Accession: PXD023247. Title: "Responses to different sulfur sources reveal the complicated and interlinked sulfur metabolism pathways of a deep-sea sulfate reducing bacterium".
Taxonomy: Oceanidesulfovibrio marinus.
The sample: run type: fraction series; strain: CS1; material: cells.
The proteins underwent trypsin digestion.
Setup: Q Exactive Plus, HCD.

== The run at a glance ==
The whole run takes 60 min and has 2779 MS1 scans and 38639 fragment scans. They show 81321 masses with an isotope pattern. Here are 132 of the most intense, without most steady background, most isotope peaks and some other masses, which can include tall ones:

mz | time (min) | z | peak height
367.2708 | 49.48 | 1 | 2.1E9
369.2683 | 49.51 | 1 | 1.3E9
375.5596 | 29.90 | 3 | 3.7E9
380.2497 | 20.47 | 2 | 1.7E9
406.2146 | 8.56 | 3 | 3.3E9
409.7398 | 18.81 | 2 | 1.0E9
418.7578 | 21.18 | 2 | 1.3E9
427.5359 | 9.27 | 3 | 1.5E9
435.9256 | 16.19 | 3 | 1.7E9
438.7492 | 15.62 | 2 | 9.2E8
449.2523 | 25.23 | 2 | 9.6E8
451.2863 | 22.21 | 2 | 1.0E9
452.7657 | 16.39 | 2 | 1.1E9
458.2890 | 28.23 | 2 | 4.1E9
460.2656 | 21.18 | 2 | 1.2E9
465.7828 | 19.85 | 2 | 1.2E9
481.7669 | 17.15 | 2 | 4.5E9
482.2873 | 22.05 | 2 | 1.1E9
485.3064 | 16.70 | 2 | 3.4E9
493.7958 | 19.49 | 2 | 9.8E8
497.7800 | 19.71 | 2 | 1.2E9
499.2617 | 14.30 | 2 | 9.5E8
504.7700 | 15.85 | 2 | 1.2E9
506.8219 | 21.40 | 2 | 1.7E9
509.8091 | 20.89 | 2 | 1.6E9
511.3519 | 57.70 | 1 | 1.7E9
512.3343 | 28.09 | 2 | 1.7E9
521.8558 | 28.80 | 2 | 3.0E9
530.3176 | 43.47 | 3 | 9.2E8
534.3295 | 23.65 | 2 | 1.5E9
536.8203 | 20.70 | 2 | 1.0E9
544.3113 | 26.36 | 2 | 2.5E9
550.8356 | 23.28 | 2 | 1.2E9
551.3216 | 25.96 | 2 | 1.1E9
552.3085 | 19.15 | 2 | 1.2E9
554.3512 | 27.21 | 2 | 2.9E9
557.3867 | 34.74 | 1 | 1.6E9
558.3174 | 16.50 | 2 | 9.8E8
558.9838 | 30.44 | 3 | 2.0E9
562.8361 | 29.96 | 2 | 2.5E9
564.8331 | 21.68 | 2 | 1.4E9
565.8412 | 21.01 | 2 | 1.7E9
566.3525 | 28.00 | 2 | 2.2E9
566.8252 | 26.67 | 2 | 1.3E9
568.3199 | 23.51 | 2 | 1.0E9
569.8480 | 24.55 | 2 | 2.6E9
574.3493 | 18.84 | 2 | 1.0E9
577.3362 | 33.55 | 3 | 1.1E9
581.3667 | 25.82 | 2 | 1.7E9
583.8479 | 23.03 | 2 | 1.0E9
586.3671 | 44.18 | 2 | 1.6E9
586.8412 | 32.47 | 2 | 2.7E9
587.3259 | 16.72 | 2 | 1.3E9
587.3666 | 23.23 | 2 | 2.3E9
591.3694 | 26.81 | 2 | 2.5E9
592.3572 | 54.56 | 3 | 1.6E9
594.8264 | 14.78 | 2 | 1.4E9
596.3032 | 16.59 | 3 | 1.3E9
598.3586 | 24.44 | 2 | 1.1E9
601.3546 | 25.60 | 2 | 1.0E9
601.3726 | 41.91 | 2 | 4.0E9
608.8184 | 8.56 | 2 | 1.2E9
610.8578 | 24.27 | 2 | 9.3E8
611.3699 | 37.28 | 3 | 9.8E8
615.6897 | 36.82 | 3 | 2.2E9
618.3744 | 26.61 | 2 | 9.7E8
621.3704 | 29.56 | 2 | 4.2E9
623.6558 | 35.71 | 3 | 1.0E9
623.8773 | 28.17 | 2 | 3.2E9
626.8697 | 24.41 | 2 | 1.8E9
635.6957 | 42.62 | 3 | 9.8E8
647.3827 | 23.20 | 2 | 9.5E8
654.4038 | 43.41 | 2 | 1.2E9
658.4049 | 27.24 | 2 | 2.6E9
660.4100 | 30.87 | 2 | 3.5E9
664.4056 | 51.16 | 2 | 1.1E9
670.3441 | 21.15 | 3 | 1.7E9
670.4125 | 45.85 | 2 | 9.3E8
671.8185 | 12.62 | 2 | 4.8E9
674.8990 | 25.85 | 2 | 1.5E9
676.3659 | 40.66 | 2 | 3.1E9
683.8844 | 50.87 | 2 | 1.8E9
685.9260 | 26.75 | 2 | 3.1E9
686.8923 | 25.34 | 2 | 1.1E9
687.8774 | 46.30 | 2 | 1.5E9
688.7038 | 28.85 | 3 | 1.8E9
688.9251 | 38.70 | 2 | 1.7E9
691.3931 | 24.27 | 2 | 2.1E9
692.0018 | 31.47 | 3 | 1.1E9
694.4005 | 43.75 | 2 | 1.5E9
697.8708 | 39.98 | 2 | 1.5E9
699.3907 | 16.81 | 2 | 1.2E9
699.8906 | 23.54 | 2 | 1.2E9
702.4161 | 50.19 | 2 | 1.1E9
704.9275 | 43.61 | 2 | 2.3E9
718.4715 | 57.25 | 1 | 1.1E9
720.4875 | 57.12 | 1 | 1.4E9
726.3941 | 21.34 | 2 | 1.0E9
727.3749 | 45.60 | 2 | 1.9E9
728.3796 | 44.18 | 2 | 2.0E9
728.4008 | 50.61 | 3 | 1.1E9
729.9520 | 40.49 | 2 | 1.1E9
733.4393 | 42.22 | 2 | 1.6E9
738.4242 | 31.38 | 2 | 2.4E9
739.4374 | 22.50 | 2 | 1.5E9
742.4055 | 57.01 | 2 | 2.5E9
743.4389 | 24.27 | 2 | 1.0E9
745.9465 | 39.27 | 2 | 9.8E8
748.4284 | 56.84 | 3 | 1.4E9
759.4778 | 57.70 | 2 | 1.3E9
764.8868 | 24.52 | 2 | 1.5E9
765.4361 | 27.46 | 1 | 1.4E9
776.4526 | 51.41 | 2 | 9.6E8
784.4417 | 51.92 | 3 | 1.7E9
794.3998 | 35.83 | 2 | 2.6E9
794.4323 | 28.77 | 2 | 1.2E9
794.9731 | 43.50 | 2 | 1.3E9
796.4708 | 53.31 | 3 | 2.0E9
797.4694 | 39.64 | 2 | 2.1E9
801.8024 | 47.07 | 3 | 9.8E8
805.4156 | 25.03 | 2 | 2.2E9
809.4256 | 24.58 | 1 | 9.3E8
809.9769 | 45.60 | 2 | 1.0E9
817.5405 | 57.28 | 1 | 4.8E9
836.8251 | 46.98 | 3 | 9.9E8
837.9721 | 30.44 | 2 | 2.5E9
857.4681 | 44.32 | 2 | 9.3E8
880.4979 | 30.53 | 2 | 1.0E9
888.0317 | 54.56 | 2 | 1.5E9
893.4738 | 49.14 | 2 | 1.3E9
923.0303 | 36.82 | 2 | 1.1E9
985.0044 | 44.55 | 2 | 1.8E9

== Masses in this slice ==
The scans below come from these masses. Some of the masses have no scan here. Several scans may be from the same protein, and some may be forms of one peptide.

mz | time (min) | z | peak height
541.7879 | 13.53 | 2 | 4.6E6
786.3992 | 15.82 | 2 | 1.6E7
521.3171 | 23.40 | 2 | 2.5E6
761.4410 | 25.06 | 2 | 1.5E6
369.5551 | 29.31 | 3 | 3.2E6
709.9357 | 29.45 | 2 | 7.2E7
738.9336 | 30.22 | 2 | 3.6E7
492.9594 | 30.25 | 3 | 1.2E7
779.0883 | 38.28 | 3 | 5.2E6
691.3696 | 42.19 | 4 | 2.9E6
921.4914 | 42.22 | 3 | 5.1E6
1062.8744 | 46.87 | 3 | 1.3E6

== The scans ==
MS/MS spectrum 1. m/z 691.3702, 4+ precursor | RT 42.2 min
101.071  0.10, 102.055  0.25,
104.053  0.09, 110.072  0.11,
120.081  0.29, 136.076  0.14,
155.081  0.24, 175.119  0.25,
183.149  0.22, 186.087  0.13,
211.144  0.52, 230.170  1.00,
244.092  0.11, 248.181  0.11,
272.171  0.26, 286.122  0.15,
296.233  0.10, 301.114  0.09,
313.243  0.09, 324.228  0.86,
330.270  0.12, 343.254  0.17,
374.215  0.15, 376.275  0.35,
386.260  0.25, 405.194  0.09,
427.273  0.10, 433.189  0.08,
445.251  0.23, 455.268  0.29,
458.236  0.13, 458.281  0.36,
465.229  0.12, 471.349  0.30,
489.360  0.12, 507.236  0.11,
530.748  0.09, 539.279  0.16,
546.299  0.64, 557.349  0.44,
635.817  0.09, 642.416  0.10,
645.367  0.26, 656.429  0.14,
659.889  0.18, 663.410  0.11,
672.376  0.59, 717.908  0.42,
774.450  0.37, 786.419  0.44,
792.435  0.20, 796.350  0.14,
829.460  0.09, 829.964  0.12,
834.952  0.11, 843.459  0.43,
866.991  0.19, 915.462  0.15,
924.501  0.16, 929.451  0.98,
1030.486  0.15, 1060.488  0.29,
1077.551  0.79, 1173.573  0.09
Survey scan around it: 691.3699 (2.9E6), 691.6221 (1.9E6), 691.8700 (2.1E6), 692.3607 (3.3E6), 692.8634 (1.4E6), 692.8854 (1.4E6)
What each peak is: 175.119 y1, 374.215 y3, 445.251 y4, 546.299 y5, 645.367 y6, 792.435 y7, 1077.551 y10, 539.279 y10(2+), 717.908 y11(2+), 774.450 y12(2+), 866.991 y14(2+), 924.501 y15(2+), 343.254 b1, 458.281 b2, 557.349 b3, 672.376 b4, 786.419 b5, 915.462 b6, 1030.486 b7, 843.459 b11(2+), 829.964 y13-NH3(2+), 834.952 b11-NH3(2+), 155.081 int. PG, 186.087 int. GQ, 244.092 int. NE, 286.122 int. PGM, 301.114 int. DGQ, 433.189 int. PGMF, 471.349 int. LK(+229.16), 656.429 int. GQLK(+229.16), 101.071 imm(Q), 102.055 imm(E), 104.053 imm(M), 120.081 imm(F), 230.170 whole tag
Top candidate: (+229.16)-LDVDNEDGQLK(+229.16)PGMFVTAAQR (very strong, 99%)

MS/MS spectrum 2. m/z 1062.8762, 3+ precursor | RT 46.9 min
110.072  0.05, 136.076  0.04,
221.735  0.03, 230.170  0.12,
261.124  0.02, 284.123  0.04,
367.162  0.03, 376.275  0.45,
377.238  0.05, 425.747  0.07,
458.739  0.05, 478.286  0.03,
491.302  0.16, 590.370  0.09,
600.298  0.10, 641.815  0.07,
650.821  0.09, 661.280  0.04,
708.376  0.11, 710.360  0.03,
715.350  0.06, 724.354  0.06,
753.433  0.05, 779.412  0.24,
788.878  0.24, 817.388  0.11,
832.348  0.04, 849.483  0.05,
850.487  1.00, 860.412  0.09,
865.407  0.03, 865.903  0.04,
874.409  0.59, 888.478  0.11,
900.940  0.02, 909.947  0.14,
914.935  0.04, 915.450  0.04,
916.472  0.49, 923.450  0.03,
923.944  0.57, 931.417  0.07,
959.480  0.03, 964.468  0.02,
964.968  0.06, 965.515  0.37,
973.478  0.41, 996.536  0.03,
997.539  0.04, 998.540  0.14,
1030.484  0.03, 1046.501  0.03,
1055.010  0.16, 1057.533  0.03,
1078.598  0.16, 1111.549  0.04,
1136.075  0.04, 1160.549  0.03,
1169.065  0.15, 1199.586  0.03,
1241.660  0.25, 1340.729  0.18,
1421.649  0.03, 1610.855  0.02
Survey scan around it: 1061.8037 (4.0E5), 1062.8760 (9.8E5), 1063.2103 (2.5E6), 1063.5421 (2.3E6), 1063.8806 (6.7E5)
What each peak is: 376.275 y1, 491.302 y2, 590.370 y3, 753.433 y4, 850.487 y5, 425.747 y5(2+), 965.515 y6, 1078.598 y7, 1241.660 y8, 1340.729 y9, 1610.855 y12, 1136.075 y18(2+), 377.238 b1, 478.286 b2, 708.376 b4, 779.412 b5, 916.472 b6, 458.739 b6(2+), 1199.586 b9, 600.298 b9(2+), 650.821 b10(2+), 724.354 b11(2+), 788.878 b12(2+), 817.388 b13(2+), 874.409 b14(2+), 923.944 b15(2+), 973.478 b16(2+), 1055.010 b17(2+), 1111.549 b18(2+), 1169.065 b19(2+), 641.815 b10-H2O(2+), 715.350 b11-H2O(2+), 865.407 b14-H2O(2+), 865.903 b14-NH3(2+), 914.935 b15-H2O(2+), 964.468 b16-H2O(2+), 964.968 b16-NH3(2+), 1046.501 b17-NH3(2+), 1160.549 b19-NH3(2+), 888.478 a6, 261.124 int. PY, 284.123 int. PGE, 661.280 int. PGETFE, 110.072 imm(H), 136.076 imm(Y), 230.170 whole tag
Top candidate: (+229.16)-FTTEAHPGETFEGNVVYIDPYVDK(+229.16) (very strong, 99%)

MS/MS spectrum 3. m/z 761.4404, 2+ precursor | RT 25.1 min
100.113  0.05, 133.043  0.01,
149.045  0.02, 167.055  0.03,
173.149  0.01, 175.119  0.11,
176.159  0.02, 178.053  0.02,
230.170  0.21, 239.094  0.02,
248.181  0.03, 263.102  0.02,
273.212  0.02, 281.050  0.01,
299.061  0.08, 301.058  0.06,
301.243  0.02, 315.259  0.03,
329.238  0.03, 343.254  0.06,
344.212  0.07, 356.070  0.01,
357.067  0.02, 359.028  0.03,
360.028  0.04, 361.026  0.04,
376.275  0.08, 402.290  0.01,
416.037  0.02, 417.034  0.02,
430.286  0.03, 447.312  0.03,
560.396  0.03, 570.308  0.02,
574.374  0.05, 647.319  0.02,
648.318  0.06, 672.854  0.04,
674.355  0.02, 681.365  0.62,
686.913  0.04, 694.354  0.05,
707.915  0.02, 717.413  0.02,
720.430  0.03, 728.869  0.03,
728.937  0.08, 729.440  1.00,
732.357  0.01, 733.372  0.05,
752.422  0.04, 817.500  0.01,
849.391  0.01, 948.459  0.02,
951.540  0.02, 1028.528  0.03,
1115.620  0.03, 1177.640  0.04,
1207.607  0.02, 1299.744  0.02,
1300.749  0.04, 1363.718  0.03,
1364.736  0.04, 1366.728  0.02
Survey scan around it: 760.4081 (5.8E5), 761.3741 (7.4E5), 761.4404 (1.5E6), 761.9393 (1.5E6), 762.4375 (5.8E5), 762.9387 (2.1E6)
What each peak is: 376.275 y1, 447.312 y2, 560.396 y3, 817.500 y5, 343.254 b1, 430.286 b2, 1115.620 y8-CH4SO, 315.259 a1, 402.290 a2, 729.440 precursor-CH4SO(2+), 230.170 whole tag
Top candidate: (+229.16)-LSM(+15.99)QQELAK(+229.16) (moderate, 80%)

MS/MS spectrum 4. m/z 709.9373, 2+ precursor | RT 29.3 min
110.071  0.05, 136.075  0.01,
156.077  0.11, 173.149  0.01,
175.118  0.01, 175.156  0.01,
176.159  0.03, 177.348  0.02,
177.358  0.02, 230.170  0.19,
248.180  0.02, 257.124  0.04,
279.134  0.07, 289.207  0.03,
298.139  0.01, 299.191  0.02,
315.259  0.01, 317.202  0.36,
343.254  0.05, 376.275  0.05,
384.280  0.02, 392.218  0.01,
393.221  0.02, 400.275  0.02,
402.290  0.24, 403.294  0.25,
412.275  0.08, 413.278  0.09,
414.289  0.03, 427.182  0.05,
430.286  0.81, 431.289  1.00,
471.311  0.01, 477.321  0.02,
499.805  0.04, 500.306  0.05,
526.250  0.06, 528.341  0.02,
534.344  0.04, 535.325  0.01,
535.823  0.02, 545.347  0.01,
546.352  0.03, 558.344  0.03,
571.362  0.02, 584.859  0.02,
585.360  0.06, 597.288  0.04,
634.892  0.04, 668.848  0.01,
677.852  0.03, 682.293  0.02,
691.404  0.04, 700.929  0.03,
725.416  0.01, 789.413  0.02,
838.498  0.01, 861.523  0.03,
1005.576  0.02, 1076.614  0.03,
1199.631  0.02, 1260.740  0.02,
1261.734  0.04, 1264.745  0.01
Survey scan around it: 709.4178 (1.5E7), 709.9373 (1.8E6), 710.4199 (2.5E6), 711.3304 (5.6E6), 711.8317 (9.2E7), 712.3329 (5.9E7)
What each peak is: 376.275 y1, 477.321 y2, 861.523 y6, 1005.576 y8, 1076.614 y9, 343.254 b1, 414.289 b2, 471.311 b3, 558.344 b4, 315.259 a1, 700.929 precursor-H2O(2+), 230.170 whole tag
Top candidate: (+229.16)-LAGSPSSLTK(+229.16) (moderate, 80%)

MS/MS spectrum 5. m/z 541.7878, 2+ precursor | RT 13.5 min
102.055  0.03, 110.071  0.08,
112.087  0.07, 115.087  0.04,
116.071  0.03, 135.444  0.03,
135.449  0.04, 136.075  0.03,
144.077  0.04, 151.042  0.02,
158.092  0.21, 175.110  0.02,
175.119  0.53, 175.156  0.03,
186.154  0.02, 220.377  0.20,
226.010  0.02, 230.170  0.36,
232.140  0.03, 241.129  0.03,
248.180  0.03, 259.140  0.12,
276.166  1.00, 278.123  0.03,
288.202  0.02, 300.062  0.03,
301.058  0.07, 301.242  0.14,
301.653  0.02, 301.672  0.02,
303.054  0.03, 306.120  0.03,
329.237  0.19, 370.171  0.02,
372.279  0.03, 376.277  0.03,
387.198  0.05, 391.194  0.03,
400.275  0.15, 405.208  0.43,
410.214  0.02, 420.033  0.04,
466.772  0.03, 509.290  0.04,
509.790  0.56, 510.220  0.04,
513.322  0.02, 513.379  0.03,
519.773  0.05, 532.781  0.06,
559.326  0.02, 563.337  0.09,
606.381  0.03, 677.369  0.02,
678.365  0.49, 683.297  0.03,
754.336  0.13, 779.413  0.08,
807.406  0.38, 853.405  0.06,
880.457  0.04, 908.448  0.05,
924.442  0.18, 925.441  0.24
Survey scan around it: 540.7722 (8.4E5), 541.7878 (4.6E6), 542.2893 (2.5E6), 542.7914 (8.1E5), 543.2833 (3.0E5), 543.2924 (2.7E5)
What each peak is: 175.119 y1, 276.166 y2, 405.208 y3, 683.297 y5, 754.336 y6, 329.237 b1, 400.275 b2, 563.337 b3, 678.365 b4, 807.406 b5, 908.448 b6, 158.092 y1-NH3, 259.140 y2-NH3, 387.198 y3-H2O, 301.242 a1, 372.279 a2, 779.413 a5, 880.457 a6, 532.781 precursor-H2O(2+), 102.055 imm(E), 112.087 imm(R-NH3), 136.075 imm(Y), 230.170 whole tag
Top candidate: (+229.16)-VAYDETR (very strong, 99%)

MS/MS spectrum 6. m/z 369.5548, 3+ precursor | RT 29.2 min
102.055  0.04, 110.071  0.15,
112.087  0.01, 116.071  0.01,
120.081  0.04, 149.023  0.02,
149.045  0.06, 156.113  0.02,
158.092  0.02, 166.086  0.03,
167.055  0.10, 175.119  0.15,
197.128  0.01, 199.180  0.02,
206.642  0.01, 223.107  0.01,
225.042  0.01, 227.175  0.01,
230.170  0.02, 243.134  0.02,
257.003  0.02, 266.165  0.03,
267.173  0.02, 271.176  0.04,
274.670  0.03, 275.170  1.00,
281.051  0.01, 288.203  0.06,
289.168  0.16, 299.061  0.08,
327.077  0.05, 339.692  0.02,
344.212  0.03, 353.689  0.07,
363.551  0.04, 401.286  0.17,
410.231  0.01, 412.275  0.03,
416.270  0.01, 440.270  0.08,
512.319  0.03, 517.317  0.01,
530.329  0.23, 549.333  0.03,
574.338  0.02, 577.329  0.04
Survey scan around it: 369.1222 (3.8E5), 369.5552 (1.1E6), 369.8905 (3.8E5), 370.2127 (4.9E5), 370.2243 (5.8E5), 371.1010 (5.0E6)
What each peak is: 175.119 y1, 288.203 y2, 401.286 y3, 274.670 y4(2+), 158.092 y1-NH3, 271.176 y2-NH3, 363.551 precursor-H2O(3+), 102.055 imm(E), 112.087 imm(R-NH3), 230.170 whole tag
Top candidate: (+229.16)-ELSM(+15.99)LLR (very strong, 98%)

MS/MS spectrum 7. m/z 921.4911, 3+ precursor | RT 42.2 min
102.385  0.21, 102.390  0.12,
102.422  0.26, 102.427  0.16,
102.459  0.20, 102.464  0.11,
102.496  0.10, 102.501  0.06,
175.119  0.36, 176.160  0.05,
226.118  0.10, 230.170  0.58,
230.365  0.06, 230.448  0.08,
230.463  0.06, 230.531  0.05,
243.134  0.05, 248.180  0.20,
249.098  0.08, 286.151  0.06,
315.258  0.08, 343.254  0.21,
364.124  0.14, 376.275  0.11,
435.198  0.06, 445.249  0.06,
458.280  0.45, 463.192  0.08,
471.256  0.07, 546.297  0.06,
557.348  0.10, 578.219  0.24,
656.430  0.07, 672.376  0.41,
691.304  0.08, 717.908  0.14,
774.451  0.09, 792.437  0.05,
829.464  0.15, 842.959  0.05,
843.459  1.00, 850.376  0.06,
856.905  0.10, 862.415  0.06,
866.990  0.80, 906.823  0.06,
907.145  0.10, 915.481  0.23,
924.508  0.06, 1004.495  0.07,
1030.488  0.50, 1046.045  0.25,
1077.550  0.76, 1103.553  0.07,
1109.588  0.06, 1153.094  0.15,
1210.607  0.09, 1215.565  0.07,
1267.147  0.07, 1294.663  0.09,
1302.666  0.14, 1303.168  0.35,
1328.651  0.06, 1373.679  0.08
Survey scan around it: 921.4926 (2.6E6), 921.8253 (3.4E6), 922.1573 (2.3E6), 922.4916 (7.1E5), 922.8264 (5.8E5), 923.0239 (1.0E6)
Same neutral mass as scan 1, in a different charge state and at about the same time. Shared peaks include that scan's y4, y5, y7, y10, y11(2+), y12(2+), y14(2+) and y15(2+).
What each peak is: 175.119 y1, 445.249 y4, 546.297 y5, 792.437 y7, 1077.550 y10, 717.908 y11(2+), 774.451 y12(2+), 866.990 y14(2+), 924.508 y15(2+), 1046.045 y17(2+), 1103.553 y18(2+), 1153.094 y19(2+), 1210.607 y20(2+), 343.254 b1, 458.280 b2, 557.348 b3, 672.376 b4, 1030.488 b7, 1215.565 b9, 1328.651 b10, 843.459 b11(2+), 1294.663 b20(2+), 286.151 y2-NH3, 315.258 a1, 915.481 precursor-H2O(3+), 656.430 int. GQLK(+229.16), 230.170 whole tag
Top candidate: (+229.16)-LDVDNEDGQLK(+229.16)PGMFVTAAQR (very strong, 99%)

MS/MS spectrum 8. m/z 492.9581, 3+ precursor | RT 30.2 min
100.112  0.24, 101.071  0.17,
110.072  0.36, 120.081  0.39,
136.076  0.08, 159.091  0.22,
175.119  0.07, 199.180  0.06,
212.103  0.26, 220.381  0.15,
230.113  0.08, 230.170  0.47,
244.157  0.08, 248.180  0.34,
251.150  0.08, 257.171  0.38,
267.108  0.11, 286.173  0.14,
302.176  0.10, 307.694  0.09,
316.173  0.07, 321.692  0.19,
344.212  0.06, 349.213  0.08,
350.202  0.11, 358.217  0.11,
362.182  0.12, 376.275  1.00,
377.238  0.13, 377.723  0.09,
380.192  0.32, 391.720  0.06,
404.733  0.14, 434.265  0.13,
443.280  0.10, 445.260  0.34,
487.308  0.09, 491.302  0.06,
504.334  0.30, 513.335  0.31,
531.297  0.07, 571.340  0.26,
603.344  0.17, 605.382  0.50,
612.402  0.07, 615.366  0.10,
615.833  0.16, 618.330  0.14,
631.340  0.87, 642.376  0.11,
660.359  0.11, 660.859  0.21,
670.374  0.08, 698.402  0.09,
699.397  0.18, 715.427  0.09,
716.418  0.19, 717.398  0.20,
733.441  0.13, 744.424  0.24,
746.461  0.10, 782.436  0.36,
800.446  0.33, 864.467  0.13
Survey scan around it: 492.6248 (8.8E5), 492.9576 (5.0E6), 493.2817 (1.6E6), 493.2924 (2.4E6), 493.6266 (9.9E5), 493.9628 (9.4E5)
What each peak is: 376.275 y1, 504.334 y2, 605.382 y3, 733.441 y4, 344.212 b2, 445.260 b3, 631.340 b4, 744.424 b5, 487.308 y2-NH3, 244.157 y2-NH3(2+), 715.427 y4-H2O, 716.418 y4-NH3, 358.217 y4-H2O(2+), 603.344 a4, 101.071 imm(Q), 159.091 imm(W), 230.170 whole tag
Top candidate: (+229.16)-GGTWLQTQK(+229.16) (very strong, 99%)

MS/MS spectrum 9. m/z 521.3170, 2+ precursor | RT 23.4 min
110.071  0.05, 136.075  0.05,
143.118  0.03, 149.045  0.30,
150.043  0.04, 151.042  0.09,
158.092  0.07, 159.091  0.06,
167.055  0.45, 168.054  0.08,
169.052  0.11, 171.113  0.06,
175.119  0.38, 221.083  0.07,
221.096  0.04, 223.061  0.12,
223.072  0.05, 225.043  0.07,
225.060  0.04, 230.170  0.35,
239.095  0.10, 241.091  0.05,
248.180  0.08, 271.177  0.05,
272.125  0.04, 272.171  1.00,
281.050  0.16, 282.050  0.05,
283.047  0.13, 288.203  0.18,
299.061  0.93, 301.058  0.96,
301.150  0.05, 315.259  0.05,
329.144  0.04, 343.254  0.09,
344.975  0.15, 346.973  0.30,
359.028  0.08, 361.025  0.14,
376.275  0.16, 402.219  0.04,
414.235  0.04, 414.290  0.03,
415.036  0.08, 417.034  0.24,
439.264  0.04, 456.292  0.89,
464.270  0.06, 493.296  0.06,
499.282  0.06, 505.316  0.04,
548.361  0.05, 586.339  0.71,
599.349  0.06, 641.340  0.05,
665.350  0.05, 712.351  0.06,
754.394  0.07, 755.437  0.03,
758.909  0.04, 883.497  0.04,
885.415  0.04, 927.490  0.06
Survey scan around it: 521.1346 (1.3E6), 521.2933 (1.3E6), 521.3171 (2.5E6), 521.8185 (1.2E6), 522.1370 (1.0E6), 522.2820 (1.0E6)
What each peak is: 175.119 y1, 288.203 y2, 456.292 y4, 343.254 b1, 414.290 b2, 586.339 b4, 158.092 y1-NH3, 271.177 y2-NH3, 439.264 y4-NH3, 315.259 a1, 230.170 whole tag
Top candidate: (+229.16)-IAGDPALR (moderate, 65%)

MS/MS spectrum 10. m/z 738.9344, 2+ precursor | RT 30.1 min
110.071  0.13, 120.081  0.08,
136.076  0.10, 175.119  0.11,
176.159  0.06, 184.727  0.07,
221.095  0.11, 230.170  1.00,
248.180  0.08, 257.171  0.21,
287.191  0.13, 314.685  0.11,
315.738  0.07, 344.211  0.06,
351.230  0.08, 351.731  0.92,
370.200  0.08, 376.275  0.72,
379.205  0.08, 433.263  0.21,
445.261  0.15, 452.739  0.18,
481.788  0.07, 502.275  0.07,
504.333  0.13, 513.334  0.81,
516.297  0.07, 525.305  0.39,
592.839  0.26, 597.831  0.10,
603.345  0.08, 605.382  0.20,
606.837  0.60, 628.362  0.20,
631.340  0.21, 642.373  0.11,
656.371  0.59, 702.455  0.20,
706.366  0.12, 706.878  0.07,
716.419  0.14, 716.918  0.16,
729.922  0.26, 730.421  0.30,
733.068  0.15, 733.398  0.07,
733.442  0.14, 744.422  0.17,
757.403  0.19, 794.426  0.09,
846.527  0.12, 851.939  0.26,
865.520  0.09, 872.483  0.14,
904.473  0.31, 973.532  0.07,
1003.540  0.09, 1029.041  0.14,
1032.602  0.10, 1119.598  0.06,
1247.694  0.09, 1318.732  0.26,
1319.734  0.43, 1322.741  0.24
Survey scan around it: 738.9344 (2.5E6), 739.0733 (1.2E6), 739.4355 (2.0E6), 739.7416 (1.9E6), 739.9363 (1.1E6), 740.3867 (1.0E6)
Same neutral mass as scan 8, at another charge and at about the same time. Recurring here: scan 8's b2, b3, b4, b5, y1, y2, y3 and y4.
What each peak is: 376.275 y1, 504.333 y2, 605.382 y3, 733.442 y4, 846.527 y5, 1032.602 y6, 287.191 b1, 344.211 b2, 445.261 b3, 631.340 b4, 744.422 b5, 872.483 b6, 973.532 b7, 716.419 y4-NH3, 603.345 a4, 729.922 precursor-H2O(2+), 730.421 precursor-NH3(2+), 230.170 whole tag
Top candidate: (+229.16)-GGTWLQTQK(+229.16) (very strong, 99%)
Probably mixed in: (+229.16)-K(+229.16)DYPSYVFEDHK(+229.16) [z=3] - 513.334 y2, 628.362 y3, 702.455 b2, 757.403 y4, 865.520 b3, 904.473 y5, 1003.540 y6

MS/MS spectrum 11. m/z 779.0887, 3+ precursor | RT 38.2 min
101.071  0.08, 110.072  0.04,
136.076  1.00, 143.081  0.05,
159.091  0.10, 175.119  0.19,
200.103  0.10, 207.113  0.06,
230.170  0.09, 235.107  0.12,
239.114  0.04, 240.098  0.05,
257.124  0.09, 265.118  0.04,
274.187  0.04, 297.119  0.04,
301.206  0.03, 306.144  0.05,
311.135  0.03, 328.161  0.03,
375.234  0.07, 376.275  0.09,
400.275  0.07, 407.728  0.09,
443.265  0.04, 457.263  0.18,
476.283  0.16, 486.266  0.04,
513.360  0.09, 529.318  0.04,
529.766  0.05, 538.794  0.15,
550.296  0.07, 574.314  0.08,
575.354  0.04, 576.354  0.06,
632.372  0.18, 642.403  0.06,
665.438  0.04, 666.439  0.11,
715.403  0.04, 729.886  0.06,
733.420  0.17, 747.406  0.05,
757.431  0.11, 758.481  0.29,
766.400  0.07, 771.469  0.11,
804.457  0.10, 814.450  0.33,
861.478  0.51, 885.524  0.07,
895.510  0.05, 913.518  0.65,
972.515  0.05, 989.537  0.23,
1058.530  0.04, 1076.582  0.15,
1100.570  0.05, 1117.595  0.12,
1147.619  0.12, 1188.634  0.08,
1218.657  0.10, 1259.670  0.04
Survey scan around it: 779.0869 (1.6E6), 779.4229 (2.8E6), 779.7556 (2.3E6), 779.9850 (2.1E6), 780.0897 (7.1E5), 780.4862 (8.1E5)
What each peak is: 175.119 y1, 274.187 y2, 375.234 y3, 476.283 y4, 575.354 y5, 632.372 y6, 733.420 y7, 804.457 y8, 861.478 y9, 989.537 y10, 1117.595 y11, 1188.634 y12, 1259.670 y13, 301.206 b1, 400.275 b2, 513.360 b3, 642.403 b4, 757.431 b5, 814.450 b6, 913.518 b7, 1076.582 b8, 1147.619 b9, 1218.657 b10, 715.403 y7-H2O, 972.515 y10-NH3, 486.266 y10-H2O(2+), 1100.570 y11-NH3, 550.296 y11-H2O(2+), 895.510 b7-H2O, 885.524 a7, 143.081 int. AA, 200.103 int. AQ, 207.113 int. YA-CO, 235.107 int. YA, 257.124 int. QQ, 306.144 int. YAA, 328.161 int. AQQ, 101.071 imm(Q), 136.076 imm(Y), 230.170 whole tag
Top candidate: (+229.16)-AVIEDGVYAAQQGATGVTTVR (very strong, 99%)

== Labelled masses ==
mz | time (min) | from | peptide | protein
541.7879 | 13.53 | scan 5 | (+229.16)-VAYDETR | Efflux RND transporter periplasmic adaptor subunit (A0A6P1ZDY5)
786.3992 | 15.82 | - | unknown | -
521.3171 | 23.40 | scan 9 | (+229.16)-IAGDPALR (uncertain) | CocE/NonD family hydrolase (A0ABX6NFD2), if the peptide is right
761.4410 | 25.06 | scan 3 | (+229.16)-LSM(+15.99)QQELAK(+229.16) (uncertain) | Efflux RND transporter periplasmic adaptor subunit (A0A6P1ZDY5), if the peptide is right
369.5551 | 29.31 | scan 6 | (+229.16)-ELSM(+15.99)LLR | Efflux RND transporter periplasmic adaptor subunit (A0A6P1ZDY5)
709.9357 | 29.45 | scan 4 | (+229.16)-LAGSPSSLTK(+229.16) (uncertain) | Efflux RND transporter periplasmic adaptor subunit (A0A6P1ZDY5), if the peptide is right
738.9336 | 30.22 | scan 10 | (+229.16)-GGTWLQTQK(+229.16) | Efflux RND transporter periplasmic adaptor subunit (A0A6P1ZDY5)
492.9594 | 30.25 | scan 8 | (+229.16)-GGTWLQTQK(+229.16) | Efflux RND transporter periplasmic adaptor subunit (A0A6P1ZDY5)
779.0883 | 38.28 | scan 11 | (+229.16)-AVIEDGVYAAQQGATGVTTVR | Efflux RND transporter periplasmic adaptor subunit (A0A6P1ZDY5)
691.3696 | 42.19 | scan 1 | (+229.16)-LDVDNEDGQLK(+229.16)PGMFVTAAQR | Efflux RND transporter periplasmic adaptor subunit (A0A6P1ZDY5)
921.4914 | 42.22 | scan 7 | (+229.16)-LDVDNEDGQLK(+229.16)PGMFVTAAQR | Efflux RND transporter periplasmic adaptor subunit (A0A6P1ZDY5)
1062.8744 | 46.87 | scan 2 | (+229.16)-FTTEAHPGETFEGNVVYIDPYVDK(+229.16) | Efflux RND transporter periplasmic adaptor subunit (A0A6P1ZDY5)

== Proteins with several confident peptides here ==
- Scans 1, 2, 5, 6, 7, 8, 10 and 11: 6 peptides of Efflux RND transporter periplasmic adaptor subunit (DQK91_16955, A0A6P1ZDY5). These scans cover residues 137-143, 302-325, 334-354, 494-514, 543-549 and 714-722 of its 917 residues. Scans 3 and 4 may belong here too.